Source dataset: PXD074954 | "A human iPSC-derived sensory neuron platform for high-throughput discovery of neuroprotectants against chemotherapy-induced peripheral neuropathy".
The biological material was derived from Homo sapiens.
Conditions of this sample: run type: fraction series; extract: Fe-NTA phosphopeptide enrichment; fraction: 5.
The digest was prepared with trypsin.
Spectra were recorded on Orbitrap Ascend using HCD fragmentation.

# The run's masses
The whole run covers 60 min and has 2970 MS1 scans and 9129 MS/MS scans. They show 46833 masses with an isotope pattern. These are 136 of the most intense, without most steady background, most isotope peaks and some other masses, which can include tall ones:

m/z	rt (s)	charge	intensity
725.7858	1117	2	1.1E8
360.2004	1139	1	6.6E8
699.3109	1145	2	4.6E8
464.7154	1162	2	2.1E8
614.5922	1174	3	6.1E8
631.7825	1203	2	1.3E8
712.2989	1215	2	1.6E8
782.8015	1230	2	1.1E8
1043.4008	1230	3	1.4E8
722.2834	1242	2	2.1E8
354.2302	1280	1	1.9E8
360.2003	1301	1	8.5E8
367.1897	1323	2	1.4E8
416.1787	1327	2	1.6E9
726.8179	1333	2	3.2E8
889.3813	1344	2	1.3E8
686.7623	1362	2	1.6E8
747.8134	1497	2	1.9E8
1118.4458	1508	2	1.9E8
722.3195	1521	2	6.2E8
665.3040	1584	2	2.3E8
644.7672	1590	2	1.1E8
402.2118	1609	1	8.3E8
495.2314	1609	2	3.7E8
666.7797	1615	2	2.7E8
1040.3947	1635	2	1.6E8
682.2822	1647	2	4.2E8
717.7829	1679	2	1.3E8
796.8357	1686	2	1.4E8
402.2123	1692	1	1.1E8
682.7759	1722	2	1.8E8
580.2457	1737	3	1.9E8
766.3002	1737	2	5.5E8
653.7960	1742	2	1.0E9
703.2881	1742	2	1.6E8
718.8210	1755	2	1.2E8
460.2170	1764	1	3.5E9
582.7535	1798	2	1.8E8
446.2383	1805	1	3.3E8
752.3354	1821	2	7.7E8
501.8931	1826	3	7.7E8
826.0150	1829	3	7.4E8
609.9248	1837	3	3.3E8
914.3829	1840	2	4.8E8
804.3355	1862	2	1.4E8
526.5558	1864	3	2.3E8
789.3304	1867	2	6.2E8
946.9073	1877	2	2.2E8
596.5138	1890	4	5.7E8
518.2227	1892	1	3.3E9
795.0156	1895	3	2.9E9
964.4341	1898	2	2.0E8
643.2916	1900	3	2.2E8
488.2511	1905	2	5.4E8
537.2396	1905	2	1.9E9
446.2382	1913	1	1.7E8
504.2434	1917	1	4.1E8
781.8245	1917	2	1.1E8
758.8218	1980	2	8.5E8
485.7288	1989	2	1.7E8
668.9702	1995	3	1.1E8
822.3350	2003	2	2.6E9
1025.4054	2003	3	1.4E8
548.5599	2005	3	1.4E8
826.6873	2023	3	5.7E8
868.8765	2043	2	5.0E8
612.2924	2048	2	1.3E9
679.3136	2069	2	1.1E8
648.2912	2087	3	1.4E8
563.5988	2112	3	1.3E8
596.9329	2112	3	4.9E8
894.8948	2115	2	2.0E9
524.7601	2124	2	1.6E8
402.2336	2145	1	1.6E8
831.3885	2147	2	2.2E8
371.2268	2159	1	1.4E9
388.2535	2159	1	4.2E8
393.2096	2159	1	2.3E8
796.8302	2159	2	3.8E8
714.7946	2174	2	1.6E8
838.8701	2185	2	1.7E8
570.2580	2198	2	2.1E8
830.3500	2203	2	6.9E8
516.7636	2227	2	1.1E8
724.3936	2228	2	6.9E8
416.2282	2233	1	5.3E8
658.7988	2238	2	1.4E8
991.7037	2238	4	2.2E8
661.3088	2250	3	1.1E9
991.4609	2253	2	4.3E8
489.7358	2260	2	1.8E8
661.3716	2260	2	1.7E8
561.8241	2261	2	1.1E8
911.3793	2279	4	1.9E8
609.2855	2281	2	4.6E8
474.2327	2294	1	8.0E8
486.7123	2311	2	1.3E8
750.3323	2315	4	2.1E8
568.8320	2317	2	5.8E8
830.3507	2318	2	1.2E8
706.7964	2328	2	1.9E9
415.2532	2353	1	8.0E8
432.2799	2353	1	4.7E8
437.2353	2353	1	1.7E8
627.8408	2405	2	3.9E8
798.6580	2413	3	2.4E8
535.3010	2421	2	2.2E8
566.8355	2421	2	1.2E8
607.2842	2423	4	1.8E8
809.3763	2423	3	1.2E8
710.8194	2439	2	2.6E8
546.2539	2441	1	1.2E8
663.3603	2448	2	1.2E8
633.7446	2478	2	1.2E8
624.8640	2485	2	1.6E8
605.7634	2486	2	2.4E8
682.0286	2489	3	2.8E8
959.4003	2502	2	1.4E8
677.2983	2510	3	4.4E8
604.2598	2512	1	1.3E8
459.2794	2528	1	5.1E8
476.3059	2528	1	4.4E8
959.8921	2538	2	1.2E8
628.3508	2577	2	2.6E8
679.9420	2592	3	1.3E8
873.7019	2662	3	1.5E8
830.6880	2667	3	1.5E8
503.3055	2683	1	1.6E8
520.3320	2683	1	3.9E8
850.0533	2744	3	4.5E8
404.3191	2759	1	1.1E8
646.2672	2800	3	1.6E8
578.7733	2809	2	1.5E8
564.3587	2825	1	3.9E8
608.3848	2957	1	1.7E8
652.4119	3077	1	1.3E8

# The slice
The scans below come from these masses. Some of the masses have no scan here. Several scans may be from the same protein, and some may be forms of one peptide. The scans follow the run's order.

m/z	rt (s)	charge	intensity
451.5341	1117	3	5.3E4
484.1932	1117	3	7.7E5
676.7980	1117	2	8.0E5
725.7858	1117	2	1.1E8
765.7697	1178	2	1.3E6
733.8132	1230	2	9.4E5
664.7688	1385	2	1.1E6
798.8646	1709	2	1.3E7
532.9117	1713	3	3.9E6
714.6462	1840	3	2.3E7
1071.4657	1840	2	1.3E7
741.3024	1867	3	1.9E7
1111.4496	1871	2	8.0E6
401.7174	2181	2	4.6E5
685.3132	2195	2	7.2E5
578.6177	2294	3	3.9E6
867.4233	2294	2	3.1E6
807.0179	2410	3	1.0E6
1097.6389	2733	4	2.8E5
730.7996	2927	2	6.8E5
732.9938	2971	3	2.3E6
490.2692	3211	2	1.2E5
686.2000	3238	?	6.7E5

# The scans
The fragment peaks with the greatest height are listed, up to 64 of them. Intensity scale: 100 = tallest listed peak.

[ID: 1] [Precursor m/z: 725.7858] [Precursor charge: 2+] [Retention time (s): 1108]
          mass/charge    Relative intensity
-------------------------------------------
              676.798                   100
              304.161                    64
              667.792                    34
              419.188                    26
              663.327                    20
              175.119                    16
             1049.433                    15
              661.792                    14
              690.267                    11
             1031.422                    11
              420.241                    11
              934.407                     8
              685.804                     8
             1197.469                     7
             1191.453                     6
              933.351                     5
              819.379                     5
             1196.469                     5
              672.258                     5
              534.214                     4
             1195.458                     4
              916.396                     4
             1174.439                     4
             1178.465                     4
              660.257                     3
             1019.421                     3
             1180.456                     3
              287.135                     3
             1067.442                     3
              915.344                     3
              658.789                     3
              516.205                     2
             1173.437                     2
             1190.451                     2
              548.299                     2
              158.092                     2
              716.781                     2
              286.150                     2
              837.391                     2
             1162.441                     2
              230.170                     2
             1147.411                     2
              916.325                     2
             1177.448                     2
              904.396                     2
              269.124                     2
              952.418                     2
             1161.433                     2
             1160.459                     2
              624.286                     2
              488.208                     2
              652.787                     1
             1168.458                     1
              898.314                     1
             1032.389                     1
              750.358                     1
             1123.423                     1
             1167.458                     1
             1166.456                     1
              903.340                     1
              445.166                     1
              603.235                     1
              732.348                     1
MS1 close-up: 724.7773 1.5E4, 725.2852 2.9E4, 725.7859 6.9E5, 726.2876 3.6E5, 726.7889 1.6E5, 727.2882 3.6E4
Annotated peaks: y1-NH3+ = 158.092, y1+ = 175.119, y2-H2O+ = 286.150, y2-NH3+ = 287.135, y2+ = 304.161, y3+ = 419.188, b1+ = 420.241, y4-H2O+ = 516.205, y4+ = 534.214, b2+ = 548.299, y5-H3PO4+ = 603.235, b3+ = 663.327, precursor-H3PO4++ = 676.798, y6-H3PO4+ = 690.267, precursor-H2O++ = 716.781, b4-H2O+ = 732.348, b4+ = 750.358, b5-H3PO4+ = 819.379, y8-H3PO4+ = 933.351, b6-H3PO4+ = 934.407, b6+ = 1032.389, b7-H3PO4+ = 1049.433, b7+ = 1147.411, b8-H3PO4+ = 1178.465
Leading candidate: [TMTpro]-DQDSS[Phospho]DDER [fairly confident, 95%]
Source protein: DDB1- and CUL4-associated factor 8 (DCAF8, Q5TAQ9)

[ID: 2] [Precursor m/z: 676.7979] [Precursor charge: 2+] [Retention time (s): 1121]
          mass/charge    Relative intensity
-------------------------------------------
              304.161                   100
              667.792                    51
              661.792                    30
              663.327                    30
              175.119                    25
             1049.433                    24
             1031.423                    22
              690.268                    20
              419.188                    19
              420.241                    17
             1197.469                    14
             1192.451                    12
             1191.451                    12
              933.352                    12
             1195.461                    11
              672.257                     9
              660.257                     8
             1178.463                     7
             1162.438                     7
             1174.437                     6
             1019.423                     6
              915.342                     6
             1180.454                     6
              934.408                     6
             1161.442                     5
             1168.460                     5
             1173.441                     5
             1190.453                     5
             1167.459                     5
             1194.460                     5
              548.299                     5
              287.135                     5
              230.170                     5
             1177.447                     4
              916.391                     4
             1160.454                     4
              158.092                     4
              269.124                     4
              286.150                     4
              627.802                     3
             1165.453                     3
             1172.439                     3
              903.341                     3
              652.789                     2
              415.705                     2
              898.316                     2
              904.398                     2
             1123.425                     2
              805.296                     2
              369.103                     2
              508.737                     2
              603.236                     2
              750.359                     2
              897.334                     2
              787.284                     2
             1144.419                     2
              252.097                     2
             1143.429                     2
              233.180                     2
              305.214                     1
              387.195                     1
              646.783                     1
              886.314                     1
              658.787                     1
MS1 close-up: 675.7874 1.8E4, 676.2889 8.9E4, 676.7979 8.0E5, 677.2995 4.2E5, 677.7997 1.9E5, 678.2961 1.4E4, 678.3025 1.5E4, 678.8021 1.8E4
Relative to scan 1, the neutral mass is about 97.98 Da lighter. Recurring here: scan 1's b1+, b2+, b3+, b4+, y1+, y2+ and y3+. Shifted by that mass: scan 1's b6+ to 934.408, b7+ to 1049.433.
Annotated peaks: y1-NH3+ = 158.092, y1+ = 175.119, y2-H2O+ = 286.150, y2-NH3+ = 287.135, y2+ = 304.161, intact tag = 305.214, y3+ = 419.188, b1+ = 420.241, b2+ = 548.299, y5+ = 603.236, b3+ = 663.327, precursor-H2O++ = 667.792, y6-H2O+ = 672.257, y6+ = 690.268, b4+ = 750.359, y7-H2O+ = 787.284, y7+ = 805.296, y8-H2O+ = 915.342, b6-H2O+ = 916.391, y8+ = 933.352, b6+ = 934.408, b7-H2O+ = 1031.423, b7+ = 1049.433, b8-H2O+ = 1160.454, b8-NH3+ = 1161.442, b8-NH3+ isotope = 1162.438
Leading candidate: [TMTpro]-DQDSS[Dehydrated]DDER [fairly confident, 85%]; something unlisted [doubtful, 15%]
Source protein: DDB1- and CUL4-associated factor 8 (DCAF8, Q5TAQ9)

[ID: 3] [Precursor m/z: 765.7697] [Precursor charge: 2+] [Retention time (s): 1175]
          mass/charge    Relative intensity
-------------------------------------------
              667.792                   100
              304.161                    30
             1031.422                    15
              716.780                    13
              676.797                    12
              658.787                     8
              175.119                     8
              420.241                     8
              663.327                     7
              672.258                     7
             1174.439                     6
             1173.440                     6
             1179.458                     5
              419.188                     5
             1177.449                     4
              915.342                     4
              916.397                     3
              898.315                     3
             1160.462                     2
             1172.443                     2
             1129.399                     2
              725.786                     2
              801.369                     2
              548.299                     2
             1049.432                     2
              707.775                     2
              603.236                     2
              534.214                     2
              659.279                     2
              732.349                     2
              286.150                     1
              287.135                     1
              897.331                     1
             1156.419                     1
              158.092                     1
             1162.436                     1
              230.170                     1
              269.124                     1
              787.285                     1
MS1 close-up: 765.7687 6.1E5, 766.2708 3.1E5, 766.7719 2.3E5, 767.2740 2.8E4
Relative to scan 1, the neutral mass is about 79.97 Da heavier. The peaks in common include scan 1's b1+, b2+, b3+, y1+, y2+, y3+ and y4+.
Annotated peaks: y1-NH3+ = 158.092, y1+ = 175.119, y2-H2O+ = 286.150, y2-NH3+ = 287.135, y2+ = 304.161, y3+ = 419.188, b1+ = 420.241, y4+ = 534.214, b2+ = 548.299, y5-H3PO4+ = 603.236, b3+ = 663.327, precursor-H3PO4++ = 716.780, b4-H3PO4+ = 732.349, b7-H3PO4+ = 1129.399
Leading candidate: [TMTpro]-DQDS[Phospho]S[Phospho]DDER [confident, 99%]
Source protein: DDB1- and CUL4-associated factor 8 (DCAF8, Q5TAQ9)

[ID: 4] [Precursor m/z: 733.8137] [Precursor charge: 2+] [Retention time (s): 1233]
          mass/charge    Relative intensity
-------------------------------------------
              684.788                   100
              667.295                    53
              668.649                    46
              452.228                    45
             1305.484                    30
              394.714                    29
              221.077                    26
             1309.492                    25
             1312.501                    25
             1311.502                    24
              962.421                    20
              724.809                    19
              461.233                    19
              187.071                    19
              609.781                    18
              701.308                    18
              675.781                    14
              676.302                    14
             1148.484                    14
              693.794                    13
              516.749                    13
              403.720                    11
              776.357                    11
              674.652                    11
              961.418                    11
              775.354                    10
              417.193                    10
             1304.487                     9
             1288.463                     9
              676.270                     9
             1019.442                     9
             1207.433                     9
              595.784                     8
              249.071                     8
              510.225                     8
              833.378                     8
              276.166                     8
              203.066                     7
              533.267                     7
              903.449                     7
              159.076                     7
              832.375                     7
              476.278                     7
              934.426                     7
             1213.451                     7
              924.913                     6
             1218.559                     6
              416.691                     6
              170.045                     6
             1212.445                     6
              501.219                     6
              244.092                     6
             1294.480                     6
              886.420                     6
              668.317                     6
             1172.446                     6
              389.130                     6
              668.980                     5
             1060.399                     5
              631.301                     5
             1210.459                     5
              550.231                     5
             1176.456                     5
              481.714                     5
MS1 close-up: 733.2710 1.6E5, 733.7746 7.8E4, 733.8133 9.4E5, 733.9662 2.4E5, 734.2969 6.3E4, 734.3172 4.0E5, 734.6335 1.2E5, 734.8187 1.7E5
Annotated peaks: y2+ = 249.071, b5++ = 452.228, b6++ = 516.749, b8++ = 609.781, b9++ = 667.295, precursor-H2O++ = 724.809, b5-NH3+ = 886.420, b5+ = 903.449, b8+ = 1218.559
Leading candidate: [TMTpro]-RET[Dehydrated]DDEGEDD [doubtful, 30%]; [TMTpro]-RE[Dehydrated]TDDEGEDD [doubtful, 5%]; something unlisted [leaning, 65%]
Source protein: Acidic leucine-rich nuclear phosphoprotein 32 family member B (ANP32B, Q92688), if the peptide is right

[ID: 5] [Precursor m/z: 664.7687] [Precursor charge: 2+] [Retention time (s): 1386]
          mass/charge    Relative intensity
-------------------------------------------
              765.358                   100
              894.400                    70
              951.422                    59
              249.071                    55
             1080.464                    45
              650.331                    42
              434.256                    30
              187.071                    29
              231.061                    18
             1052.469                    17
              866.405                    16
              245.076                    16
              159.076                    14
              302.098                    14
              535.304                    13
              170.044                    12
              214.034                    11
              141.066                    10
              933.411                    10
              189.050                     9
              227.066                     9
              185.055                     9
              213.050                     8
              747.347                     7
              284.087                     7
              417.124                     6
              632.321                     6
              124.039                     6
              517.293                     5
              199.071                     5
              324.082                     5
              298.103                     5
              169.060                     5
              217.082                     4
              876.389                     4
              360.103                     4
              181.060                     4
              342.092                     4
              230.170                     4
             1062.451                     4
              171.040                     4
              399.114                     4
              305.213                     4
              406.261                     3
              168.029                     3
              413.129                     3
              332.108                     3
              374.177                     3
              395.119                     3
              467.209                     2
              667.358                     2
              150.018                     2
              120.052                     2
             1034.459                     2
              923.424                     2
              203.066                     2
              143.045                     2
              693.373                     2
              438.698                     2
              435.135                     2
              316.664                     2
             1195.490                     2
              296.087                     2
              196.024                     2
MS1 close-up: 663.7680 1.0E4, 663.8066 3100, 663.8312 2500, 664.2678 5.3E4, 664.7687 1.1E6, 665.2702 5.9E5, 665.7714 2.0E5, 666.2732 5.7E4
Annotated peaks: internal EG-CO = 159.076, internal EG-H2O = 169.060, internal EG = 187.071, internal TD-H2O = 199.071, internal TD = 217.082, internal DE-H2O = 227.066, y2-H2O+ = 231.061, internal DE = 245.076, y2+ = 249.071, internal DEG-H2O = 284.087, internal DEG = 302.098, intact tag = 305.213, internal TDD = 332.108, y3-H2O+ = 360.103, a1+ = 406.261, y4-H2O+ = 417.124, b1+ = 434.256, y4+ = 435.135, b2-H2O+ = 517.293, b2+ = 535.304, b3-H2O+ = 632.321, b3+ = 650.331, b4-H2O+ = 747.347, b4+ = 765.358, a5+ = 866.405, b5-H2O+ = 876.389, b5+ = 894.400, a6+ = 923.424, b6-H2O+ = 933.411, b6+ = 951.422, a7+ = 1052.469, b7-H2O+ = 1062.451, b7+ = 1080.464, b8+ = 1195.490
Leading candidate: [TMTpro]-ETDDEGEDD [confident, 99%]
Source protein: Acidic leucine-rich nuclear phosphoprotein 32 family member B (ANP32B, Q92688)

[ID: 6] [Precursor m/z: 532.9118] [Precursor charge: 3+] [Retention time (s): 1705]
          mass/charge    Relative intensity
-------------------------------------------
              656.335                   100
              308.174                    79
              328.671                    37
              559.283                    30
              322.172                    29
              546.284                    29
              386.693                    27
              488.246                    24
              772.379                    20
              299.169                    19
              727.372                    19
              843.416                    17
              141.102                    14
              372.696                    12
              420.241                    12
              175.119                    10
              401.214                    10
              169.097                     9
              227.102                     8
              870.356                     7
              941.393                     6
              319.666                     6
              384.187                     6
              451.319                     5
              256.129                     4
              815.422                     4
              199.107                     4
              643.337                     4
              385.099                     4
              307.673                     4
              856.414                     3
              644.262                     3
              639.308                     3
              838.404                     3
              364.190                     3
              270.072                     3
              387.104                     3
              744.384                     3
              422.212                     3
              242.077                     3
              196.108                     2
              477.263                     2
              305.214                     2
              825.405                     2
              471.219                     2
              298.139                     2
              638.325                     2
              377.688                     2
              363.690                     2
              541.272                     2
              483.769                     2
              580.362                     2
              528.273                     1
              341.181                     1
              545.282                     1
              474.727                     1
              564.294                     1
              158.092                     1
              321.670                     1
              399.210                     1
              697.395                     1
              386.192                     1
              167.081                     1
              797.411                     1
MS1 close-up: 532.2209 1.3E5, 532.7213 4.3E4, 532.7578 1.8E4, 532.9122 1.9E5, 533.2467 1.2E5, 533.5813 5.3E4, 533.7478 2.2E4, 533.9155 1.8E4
Annotated peaks: internal AP-CO = 141.102, y1-NH3+ = 158.092, internal AP = 169.097, y1+ = 175.119, internal PE-CO = 199.107, internal PE = 227.102, internal PAS = 256.129, internal PEA = 298.139, intact tag = 305.214, y6-H2O++ = 319.666, y6++ = 328.671, y7++ = 364.190, y3-NH3+ = 384.187, y3+ = 401.214, b1+ = 420.241, y4-NH3+ = 471.219, b2+ = 477.263, y4+ = 488.246, y5-H2O+ = 541.272, b3-H3PO4+ = 546.284, y5+ = 559.283, y6-H2O+ = 638.325, y6-NH3+ = 639.308, b4-H3PO4+ = 643.337, b3+ = 644.262, y6+ = 656.335, y7+ = 727.372, b5-H3PO4+ = 772.379, y8-H2O+ = 838.404, b6-H3PO4+ = 843.416, y8+ = 856.414, b5+ = 870.356, b6+ = 941.393
Leading candidate: [TMTpro]-DGS[Phospho]PEAPASPER [confident, 99%]
Source protein: Microtubule-associated protein 2 (MAP2, P11137)

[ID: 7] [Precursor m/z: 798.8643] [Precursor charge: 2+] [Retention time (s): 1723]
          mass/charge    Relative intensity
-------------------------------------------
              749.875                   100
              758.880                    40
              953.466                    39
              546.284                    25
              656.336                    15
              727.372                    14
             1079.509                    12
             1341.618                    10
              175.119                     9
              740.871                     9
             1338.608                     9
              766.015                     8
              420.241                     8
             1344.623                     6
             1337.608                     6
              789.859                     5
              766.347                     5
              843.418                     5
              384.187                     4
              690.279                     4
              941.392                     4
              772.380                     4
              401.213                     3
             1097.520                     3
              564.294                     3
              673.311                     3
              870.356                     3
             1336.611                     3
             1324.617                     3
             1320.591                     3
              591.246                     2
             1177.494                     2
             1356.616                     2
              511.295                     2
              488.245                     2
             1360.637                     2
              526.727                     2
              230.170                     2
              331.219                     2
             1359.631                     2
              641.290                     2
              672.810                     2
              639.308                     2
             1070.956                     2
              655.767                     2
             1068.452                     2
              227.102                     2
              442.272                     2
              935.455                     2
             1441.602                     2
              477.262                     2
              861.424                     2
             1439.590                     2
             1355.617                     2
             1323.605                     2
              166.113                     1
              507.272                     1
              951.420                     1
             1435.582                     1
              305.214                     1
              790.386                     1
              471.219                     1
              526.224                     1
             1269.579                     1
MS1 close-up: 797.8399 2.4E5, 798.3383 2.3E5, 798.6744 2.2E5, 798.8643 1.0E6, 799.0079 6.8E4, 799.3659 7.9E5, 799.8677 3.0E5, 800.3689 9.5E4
The same neutral mass as scan 6, at another charge and at about the same time. The peaks in common include scan 6's b2+, b5+, b6+, y1+, y3+, y4+, y6+ and y7+.
Annotated peaks: y1+ = 175.119, internal PE = 227.102, intact tag = 305.214, y3-NH3+ = 384.187, y3+ = 401.213, b1+ = 420.241, y4-NH3+ = 471.219, b2+ = 477.262, y4+ = 488.245, b3-H3PO4+ = 546.284, y6-NH3+ = 639.308, y6+ = 656.336, y7+ = 727.372, precursor-H3PO4++ = 749.875, b5-H3PO4+ = 772.380, precursor-H2O++ = 789.859, b6-H3PO4+ = 843.418, b5+ = 870.356, y9-H2O+ = 935.455, b6+ = 941.392, y9+ = 953.466, y11-H3PO4+ = 1079.509, y11+ = 1177.494
Leading candidate: [TMTpro]-DGS[Phospho]PEAPASPER [confident, 99%]
Source protein: Microtubule-associated protein 2 (MAP2, P11137)

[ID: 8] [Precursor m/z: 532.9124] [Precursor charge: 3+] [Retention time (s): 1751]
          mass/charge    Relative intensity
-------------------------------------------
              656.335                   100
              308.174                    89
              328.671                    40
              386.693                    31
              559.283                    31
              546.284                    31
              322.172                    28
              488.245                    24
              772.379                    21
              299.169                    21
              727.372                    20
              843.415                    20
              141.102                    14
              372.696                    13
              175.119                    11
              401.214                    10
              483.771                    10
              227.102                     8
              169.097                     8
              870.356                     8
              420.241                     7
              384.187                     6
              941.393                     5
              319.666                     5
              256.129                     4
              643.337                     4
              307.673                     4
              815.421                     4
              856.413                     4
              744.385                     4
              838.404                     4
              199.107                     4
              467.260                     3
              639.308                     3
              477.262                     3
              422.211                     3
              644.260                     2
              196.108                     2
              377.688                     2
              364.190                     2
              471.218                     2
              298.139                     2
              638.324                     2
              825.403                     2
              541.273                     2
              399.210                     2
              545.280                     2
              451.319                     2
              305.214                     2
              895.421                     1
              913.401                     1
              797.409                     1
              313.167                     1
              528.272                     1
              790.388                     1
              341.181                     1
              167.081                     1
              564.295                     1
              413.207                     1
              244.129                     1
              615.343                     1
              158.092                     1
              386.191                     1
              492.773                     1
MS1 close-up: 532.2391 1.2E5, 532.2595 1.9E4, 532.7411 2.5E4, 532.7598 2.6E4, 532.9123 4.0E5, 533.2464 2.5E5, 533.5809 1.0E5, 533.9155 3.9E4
Same neutral mass as scan 7, at another charge and at about the same time. The peaks in common include that scan's b2+, b5+, b6+, y1+, y3+, y4+, y6+ and y7+.
Annotated peaks: internal AP-CO = 141.102, y1-NH3+ = 158.092, internal AP = 169.097, y1+ = 175.119, internal PE-CO = 199.107, internal PE = 227.102, internal PAS = 256.129, internal PEA = 298.139, intact tag = 305.214, y6-H2O++ = 319.666, y6++ = 328.671, y7++ = 364.190, y3-NH3+ = 384.187, y3+ = 401.214, b1+ = 420.241, y4-NH3+ = 471.218, b2+ = 477.262, y4+ = 488.245, y5-H2O+ = 541.273, b3-H3PO4+ = 546.284, y5+ = 559.283, y6-H2O+ = 638.324, y6-NH3+ = 639.308, b4-H3PO4+ = 643.337, b3+ = 644.260, y6+ = 656.335, y7+ = 727.372, b5-H3PO4+ = 772.379, y8-H2O+ = 838.404, b6-H3PO4+ = 843.415, y8+ = 856.413, b5+ = 870.356, a6+ = 913.401, b6+ = 941.393
Leading candidate: [TMTpro]-DGS[Phospho]PEAPASPER [confident, 99%]
Source protein: Microtubule-associated protein 2 (MAP2, P11137)

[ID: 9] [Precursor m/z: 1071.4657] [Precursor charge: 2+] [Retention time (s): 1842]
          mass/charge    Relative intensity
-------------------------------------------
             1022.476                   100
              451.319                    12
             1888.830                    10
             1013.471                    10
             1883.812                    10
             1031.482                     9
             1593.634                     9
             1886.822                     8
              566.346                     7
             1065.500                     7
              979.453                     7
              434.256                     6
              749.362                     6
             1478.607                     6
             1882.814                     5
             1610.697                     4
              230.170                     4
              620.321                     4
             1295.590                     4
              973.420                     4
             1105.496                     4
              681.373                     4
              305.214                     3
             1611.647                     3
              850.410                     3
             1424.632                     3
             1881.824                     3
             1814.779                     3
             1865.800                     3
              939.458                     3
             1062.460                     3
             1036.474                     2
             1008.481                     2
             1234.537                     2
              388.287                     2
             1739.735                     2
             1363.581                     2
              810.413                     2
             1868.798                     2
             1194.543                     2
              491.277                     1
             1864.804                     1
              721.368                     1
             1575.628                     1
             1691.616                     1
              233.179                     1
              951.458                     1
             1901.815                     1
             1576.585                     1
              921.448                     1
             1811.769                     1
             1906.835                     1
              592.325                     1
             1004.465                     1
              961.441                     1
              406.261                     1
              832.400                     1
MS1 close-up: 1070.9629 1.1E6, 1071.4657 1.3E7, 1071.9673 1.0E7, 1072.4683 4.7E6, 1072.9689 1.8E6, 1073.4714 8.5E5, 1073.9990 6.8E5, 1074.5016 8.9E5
Annotated peaks: intact tag = 305.214, a1+ = 406.261, b1+ = 434.256, y1+ = 451.319, b2+ = 491.277, y2+ = 566.346, a3+ = 592.325, b3+ = 620.321, y3+ = 681.373, a4+ = 721.368, b4+ = 749.362, y4+ = 810.413, b5-H2O+ = 832.400, b5+ = 850.410, y5-H2O+ = 921.448, y5+ = 939.458, a6+ = 951.458, b6-H2O+ = 961.441, b6+ = 979.453, y6-H3PO4+ = 1008.481, precursor-H3PO4++ = 1022.476, b7+ = 1036.474, precursor-H2O++ = 1062.460, y7-H3PO4+ = 1065.500, b8-H3PO4+ = 1105.496, y8-H3PO4+ = 1194.543, b9-H3PO4+ = 1234.537, y9-H3PO4+ = 1295.590, b10-H3PO4+ = 1363.581, y10-H3PO4+ = 1424.632, b11-H3PO4+ = 1478.607, b11+ = 1576.585, b12-H3PO4+ = 1593.634, y12-H3PO4+ = 1610.697, b12+ = 1691.616
Leading candidate: [TMTpro]-EGEETEGS[Phospho]EEDDK[TMTpro] [confident, 99%]
Source protein: Nuclear autoantigenic sperm protein (NASP, P49321)

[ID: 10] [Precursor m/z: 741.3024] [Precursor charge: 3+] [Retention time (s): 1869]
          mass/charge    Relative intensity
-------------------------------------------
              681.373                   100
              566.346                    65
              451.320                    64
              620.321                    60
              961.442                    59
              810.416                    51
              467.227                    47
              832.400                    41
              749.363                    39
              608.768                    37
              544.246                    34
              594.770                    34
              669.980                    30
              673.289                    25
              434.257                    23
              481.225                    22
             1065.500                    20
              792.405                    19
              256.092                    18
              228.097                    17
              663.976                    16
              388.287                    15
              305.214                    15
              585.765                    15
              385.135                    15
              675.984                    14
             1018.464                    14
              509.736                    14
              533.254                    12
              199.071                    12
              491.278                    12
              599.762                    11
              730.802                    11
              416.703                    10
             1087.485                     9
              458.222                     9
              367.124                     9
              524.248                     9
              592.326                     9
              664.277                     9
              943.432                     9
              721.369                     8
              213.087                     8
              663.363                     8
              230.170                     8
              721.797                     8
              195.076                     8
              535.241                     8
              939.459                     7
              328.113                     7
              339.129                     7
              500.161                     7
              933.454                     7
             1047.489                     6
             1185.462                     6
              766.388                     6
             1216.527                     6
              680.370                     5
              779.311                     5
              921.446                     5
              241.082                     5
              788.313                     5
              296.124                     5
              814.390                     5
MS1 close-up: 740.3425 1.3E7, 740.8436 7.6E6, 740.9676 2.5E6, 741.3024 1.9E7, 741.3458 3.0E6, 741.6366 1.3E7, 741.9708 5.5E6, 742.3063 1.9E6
Compared with scan 9, this peptide measures about 79.97 Da heavier. The peaks in common include scan 9's b2+, b3+, b4+, y1+, y2+, y3+, y4+ and y5+.
Annotated peaks: intact tag = 305.214, b1+ = 434.257, y1+ = 451.320, b2+ = 491.278, y7-H3PO4++ = 533.254, y2+ = 566.346, a3+ = 592.326, b3+ = 620.321, y3-H2O+ = 663.363, y3+ = 681.373, a4+ = 721.369, b4+ = 749.363, y4-H2O+ = 792.405, y4+ = 810.416, b5-H3PO4+ = 832.400, y5-H2O+ = 921.446, y5+ = 939.459, b6-H3PO4+ = 961.442, b7-H3PO4+ = 1018.464, y7-H3PO4+ = 1065.500, b8-H3PO4+ = 1185.462
Leading candidate: [TMTpro]-EGEET[Phospho]EGS[Phospho]EEDDK[TMTpro] [confident, 99%]
Source protein: Nuclear autoantigenic sperm protein (NASP, P49321)

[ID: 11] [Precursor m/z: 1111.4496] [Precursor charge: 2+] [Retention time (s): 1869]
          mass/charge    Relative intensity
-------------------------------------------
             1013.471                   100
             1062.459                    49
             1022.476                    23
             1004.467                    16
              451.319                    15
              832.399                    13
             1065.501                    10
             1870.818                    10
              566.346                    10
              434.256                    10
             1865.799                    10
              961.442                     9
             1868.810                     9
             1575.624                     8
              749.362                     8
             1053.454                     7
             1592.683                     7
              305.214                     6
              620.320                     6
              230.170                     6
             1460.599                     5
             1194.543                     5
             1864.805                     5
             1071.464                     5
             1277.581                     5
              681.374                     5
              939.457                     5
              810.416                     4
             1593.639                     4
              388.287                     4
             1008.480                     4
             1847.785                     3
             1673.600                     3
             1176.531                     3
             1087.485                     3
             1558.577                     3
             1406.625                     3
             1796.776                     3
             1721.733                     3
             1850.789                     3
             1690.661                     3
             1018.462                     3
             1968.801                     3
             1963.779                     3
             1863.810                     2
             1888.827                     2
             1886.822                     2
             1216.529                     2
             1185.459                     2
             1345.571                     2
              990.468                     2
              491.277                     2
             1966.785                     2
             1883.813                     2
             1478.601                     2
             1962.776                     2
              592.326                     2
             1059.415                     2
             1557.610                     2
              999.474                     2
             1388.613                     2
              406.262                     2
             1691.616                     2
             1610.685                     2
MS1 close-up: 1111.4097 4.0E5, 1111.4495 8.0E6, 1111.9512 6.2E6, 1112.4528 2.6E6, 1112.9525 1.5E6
Same neutral mass as scan 10, at another charge and at about the same time. Shared peaks include scan 10's b2+, b3+, b4+, y1+, y2+, y3+, y4+ and y5+.
Annotated peaks: intact tag = 305.214, a1+ = 406.262, b1+ = 434.256, y1+ = 451.319, b2+ = 491.277, y2+ = 566.346, a3+ = 592.326, b3+ = 620.320, y3+ = 681.374, b4+ = 749.362, y4+ = 810.416, b5-H3PO4+ = 832.399, y5+ = 939.457, b6-H3PO4+ = 961.442, y6-H3PO4+ = 1008.480, b7-H3PO4+ = 1018.462, b6+ = 1059.415, precursor-H3PO4++ = 1062.459, y7-H3PO4+ = 1065.501, b8-H3PO4+ = 1185.459, y8-H3PO4+ = 1194.543, b11-H3PO4+ = 1558.577, b12-H3PO4+ = 1673.600, y12-H3PO4+ = 1690.661
Leading candidate: [TMTpro]-EGEET[Phospho]EGS[Phospho]EEDDK[TMTpro] [confident, 99%]
Source protein: Nuclear autoantigenic sperm protein (NASP, P49321)

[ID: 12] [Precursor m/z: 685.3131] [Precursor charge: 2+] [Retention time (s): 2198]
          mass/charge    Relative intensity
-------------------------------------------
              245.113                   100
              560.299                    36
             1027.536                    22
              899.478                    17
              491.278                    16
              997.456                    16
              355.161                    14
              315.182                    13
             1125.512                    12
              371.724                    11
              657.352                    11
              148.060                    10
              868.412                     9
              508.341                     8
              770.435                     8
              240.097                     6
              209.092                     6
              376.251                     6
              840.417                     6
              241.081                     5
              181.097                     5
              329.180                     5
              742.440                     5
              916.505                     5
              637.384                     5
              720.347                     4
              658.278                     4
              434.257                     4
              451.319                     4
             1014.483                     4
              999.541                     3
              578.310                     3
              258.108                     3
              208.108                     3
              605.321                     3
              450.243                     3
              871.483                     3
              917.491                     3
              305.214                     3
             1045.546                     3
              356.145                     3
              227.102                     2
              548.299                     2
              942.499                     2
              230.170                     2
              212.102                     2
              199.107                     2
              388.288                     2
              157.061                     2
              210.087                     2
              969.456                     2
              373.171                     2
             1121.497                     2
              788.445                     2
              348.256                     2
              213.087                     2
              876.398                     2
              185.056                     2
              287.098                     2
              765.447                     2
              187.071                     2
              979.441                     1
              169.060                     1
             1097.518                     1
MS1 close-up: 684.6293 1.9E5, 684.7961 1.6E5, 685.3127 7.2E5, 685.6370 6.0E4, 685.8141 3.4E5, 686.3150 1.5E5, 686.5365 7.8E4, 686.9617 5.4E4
Annotated peaks: y1+ = 148.060, y2-H2O+ = 227.102, internal EQ-H2O = 240.097, y2+ = 245.113, internal EQ = 258.108, intact tag = 305.214, a1+ = 348.256, y3-H2O+ = 355.161, y3-NH3+ = 356.145, y3+ = 373.171, b1+ = 376.251, b2+ = 491.278, b3-H3PO4+ = 560.299, b4-H3PO4+ = 657.352, b3+ = 658.278, b5-H3PO4+ = 770.435, a5+ = 840.417, b5+ = 868.412, b6-H3PO4+ = 899.478, a6+ = 969.456, b6-H2O+ = 979.441, b6+ = 997.456, b7-H3PO4+ = 1027.536, a7+ = 1097.518, b7+ = 1125.512
Leading candidate: [TMTpro]-ADS[Phospho]PLEQPE [confident, 99%]
Source protein: Macrophage colony-stimulating factor 1 (CSF1, P09603)

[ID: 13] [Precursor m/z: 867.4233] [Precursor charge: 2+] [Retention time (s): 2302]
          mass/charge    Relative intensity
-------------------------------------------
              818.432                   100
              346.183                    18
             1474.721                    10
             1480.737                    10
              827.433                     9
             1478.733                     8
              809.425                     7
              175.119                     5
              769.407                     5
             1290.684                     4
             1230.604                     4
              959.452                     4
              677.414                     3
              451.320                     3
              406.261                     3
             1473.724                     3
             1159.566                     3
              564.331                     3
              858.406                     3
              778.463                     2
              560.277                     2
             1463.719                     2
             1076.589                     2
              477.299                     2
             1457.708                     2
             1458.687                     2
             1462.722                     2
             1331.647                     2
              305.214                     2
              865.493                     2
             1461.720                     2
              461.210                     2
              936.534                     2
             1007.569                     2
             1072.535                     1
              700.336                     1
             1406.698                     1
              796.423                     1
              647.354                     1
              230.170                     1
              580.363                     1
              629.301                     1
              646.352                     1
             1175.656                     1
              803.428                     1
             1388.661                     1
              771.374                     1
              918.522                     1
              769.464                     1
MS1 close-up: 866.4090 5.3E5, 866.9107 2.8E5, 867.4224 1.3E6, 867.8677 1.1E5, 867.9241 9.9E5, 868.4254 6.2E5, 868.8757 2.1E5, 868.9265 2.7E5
Annotated peaks: y1+ = 175.119, intact tag = 305.214, y3+ = 346.183, b1+ = 406.261, y4+ = 461.210, b2+ = 477.299, y5+ = 560.277, b3+ = 564.331, y6-H3PO4+ = 629.301, b4+ = 677.414, y7-H3PO4+ = 700.336, y8-H3PO4+ = 771.374, b5+ = 778.463, precursor-H3PO4++ = 818.432, b6+ = 865.493, b7-H2O+ = 918.522, b7+ = 936.534, y10-H3PO4+ = 959.452, b8+ = 1007.569, y11-H3PO4+ = 1072.535, b9-H3PO4+ = 1076.589, y12-H3PO4+ = 1159.566, b10-H3PO4+ = 1175.656, y13-H3PO4+ = 1230.604, b11-H3PO4+ = 1290.684, b11+ = 1388.661
Leading candidate: [TMTpro]-TASLTSAAS[Phospho]VDGNR [confident, 99%]
Source protein: Protein NDRG2 (NDRG2, Q9UN36)

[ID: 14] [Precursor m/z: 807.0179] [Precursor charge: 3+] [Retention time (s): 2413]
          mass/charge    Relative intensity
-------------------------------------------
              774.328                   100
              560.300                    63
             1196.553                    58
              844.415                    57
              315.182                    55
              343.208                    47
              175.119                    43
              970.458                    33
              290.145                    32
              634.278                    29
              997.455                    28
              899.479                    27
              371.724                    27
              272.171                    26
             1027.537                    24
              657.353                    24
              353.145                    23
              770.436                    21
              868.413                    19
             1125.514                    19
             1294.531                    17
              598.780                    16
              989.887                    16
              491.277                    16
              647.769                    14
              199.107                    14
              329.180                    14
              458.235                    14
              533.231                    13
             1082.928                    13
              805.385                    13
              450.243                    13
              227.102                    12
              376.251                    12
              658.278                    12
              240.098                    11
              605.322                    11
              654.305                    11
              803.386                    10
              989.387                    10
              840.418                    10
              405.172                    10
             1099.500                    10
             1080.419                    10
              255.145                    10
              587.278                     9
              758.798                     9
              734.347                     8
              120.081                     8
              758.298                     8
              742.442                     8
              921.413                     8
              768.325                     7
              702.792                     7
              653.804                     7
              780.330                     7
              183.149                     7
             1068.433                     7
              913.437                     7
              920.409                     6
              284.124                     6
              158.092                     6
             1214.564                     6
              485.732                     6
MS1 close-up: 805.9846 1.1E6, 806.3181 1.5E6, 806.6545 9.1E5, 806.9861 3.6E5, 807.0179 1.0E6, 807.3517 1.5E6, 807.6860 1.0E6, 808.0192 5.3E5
Against scan 12, this peptide measures about 1049.42 Da heavier. Shared peaks include scan 12's b1+, b2+, b3+, b5+, b6+ and b7+. Moved by the same mass: that scan's y2+ to 1294.531 (y11+ here).
Annotated peaks: y1-NH3+ = 158.092, y1+ = 175.119, internal PE-CO = 199.107, internal PE = 227.102, internal PEG = 284.124, y2+ = 290.145, b1+ = 376.251, y3+ = 405.172, y9-H3PO4++ = 485.732, b2+ = 491.277, y4+ = 533.231, b3-H3PO4+ = 560.300, y11-H3PO4++ = 598.780, y5+ = 634.278, y11++ = 647.769, b4-H3PO4+ = 657.353, b3+ = 658.278, y12-H2O++ = 702.792, b5-H3PO4+ = 770.436, a5+ = 840.418, y7+ = 844.415, b5+ = 868.413, b6-H3PO4+ = 899.479, y8-H3PO4+ = 913.437, y9-H3PO4+ = 970.458, b6+ = 997.455, b7-H3PO4+ = 1027.537, y9+ = 1068.433, y10-H3PO4+ = 1099.500, b7+ = 1125.514, y11-H3PO4+ = 1196.553, y11+ = 1294.531
Leading candidate: [TMTpro]-ADS[Phospho]PLEQPEGS[Phospho]PLTQDDR [confident, 99%]
Source protein: Macrophage colony-stimulating factor 1 (CSF1, P09603)

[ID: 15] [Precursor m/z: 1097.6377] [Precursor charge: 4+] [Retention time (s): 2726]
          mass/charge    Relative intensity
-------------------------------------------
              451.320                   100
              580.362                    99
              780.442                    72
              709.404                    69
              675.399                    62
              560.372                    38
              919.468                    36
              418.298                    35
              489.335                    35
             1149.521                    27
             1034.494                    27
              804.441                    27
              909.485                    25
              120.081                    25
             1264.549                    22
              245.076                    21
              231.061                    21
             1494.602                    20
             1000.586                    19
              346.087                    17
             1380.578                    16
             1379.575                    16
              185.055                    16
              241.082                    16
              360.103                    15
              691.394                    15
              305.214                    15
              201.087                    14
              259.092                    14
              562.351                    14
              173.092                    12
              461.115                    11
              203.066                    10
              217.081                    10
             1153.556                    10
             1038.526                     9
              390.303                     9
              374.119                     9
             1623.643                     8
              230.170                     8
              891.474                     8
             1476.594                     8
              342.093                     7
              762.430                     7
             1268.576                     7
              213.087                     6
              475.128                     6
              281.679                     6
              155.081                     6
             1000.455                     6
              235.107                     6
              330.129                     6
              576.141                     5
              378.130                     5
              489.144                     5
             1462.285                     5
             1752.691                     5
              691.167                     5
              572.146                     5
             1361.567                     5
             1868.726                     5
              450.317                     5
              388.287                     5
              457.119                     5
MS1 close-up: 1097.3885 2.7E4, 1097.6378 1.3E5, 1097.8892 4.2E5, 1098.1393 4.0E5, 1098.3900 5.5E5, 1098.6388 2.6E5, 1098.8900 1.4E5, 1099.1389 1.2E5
Annotated peaks: none made
Leading candidate: no confident match

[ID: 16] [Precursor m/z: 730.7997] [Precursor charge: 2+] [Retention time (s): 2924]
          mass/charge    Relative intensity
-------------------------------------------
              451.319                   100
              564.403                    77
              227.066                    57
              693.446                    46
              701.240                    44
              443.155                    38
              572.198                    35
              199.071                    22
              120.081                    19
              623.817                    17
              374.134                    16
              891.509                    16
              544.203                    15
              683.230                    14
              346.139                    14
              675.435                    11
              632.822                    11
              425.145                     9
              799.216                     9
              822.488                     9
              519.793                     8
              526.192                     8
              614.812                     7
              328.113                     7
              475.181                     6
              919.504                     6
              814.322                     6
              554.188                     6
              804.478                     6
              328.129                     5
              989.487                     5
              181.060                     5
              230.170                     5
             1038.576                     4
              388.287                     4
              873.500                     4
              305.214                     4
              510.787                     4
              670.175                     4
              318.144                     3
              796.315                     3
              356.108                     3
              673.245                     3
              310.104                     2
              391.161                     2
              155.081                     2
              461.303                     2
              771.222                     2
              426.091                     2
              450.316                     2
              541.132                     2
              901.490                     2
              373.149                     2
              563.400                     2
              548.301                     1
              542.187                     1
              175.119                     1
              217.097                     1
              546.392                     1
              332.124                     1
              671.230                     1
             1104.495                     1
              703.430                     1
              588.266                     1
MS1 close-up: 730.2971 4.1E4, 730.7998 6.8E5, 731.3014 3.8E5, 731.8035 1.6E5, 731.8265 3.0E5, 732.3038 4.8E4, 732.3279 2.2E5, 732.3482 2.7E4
Annotated peaks: imm F = 120.081, b2-H3PO4+ = 227.066, intact tag = 305.214, b3-H3PO4+ = 374.134, internal S[Phospho]EE = 426.091, y1+ = 451.319, y6-H3PO4++ = 519.793, b4-H3PO4+ = 541.132, y2-H2O+ = 546.392, y2+ = 564.403, b5-H3PO4+ = 670.175, y3-H2O+ = 675.435, y3+ = 693.446, b6-H3PO4+ = 799.216, y4-H2O+ = 804.478, y4+ = 822.488, y5-H3PO4+ = 891.509, y5+ = 989.487, y6-H3PO4+ = 1038.576
Leading candidate: [Acetyl]-S[Phospho]DFS[Phospho]EELK[TMTpro] [confident, 99%]
Source protein: TATA box-binding protein-associated factor RNA polymerase I subunit A (TAF1A, Q15573)

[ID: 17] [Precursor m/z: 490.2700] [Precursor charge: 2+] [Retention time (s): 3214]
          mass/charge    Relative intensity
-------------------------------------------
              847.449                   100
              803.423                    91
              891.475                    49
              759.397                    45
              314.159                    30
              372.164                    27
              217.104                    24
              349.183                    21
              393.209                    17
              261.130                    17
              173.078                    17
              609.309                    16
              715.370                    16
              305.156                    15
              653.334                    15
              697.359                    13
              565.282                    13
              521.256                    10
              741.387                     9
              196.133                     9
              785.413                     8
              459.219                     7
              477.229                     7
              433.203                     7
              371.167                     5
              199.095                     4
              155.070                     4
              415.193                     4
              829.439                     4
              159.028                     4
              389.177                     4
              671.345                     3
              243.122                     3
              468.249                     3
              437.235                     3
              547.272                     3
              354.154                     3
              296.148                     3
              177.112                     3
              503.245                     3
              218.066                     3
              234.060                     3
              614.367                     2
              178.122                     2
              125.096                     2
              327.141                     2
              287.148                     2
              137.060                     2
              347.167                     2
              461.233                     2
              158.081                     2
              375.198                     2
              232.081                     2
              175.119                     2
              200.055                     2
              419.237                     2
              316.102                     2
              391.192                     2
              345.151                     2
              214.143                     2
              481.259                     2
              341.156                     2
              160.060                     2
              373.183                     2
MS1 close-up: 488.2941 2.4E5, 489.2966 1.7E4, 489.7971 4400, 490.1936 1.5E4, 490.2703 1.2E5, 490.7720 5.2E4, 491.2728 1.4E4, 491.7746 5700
Annotated peaks: none made
Leading candidate: not identified

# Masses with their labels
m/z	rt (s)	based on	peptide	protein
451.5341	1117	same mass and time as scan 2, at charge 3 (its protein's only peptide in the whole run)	[TMTpro]-DQDSS[Dehydrated]DDER	DCAF8 (rests on one peptide)
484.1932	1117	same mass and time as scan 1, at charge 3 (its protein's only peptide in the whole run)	[TMTpro]-DQDSS[Phospho]DDER	DCAF8 (rests on one peptide)
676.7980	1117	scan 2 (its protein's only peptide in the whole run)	[TMTpro]-DQDSS[Dehydrated]DDER	DCAF8 (rests on one peptide)
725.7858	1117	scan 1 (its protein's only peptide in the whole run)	[TMTpro]-DQDSS[Phospho]DDER	DCAF8 (rests on one peptide)
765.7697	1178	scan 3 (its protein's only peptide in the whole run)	[TMTpro]-DQDS[Phospho]S[Phospho]DDER	DCAF8 (rests on one peptide)
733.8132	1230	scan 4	[TMTpro]-RET[Dehydrated]DDEGEDD (only a guess)	ANP32B, if the peptide is right
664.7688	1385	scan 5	[TMTpro]-ETDDEGEDD	ANP32B
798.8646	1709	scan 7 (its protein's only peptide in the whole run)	[TMTpro]-DGS[Phospho]PEAPASPER	MAP2 (rests on one peptide)
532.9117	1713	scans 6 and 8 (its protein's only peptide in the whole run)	[TMTpro]-DGS[Phospho]PEAPASPER	MAP2 (rests on one peptide)
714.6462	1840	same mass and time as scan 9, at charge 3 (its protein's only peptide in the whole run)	[TMTpro]-EGEETEGS[Phospho]EEDDK[TMTpro]	NASP (rests on one peptide)
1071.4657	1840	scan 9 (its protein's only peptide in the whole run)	[TMTpro]-EGEETEGS[Phospho]EEDDK[TMTpro]	NASP (rests on one peptide)
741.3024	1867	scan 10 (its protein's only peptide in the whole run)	[TMTpro]-EGEET[Phospho]EGS[Phospho]EEDDK[TMTpro]	NASP (rests on one peptide)
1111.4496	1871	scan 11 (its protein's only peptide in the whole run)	[TMTpro]-EGEET[Phospho]EGS[Phospho]EEDDK[TMTpro]	NASP (rests on one peptide)
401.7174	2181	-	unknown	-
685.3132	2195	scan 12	[TMTpro]-ADS[Phospho]PLEQPE	CSF1
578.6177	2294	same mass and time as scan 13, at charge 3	[TMTpro]-TASLTSAAS[Phospho]VDGNR	NDRG2
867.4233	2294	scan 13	[TMTpro]-TASLTSAAS[Phospho]VDGNR	NDRG2
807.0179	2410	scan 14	[TMTpro]-ADS[Phospho]PLEQPEGS[Phospho]PLTQDDR	CSF1
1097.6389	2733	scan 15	unknown	-
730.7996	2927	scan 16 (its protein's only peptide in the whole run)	[Acetyl]-S[Phospho]DFS[Phospho]EELK[TMTpro]	TAF1A (rests on one peptide)
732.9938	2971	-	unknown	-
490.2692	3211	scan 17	unknown	-
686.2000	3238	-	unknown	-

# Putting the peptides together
- Scans 12 and 14: 2 peptides of Macrophage colony-stimulating factor 1 (CSF1, P09603). These scans cover residues 531-548 of its 554 residues.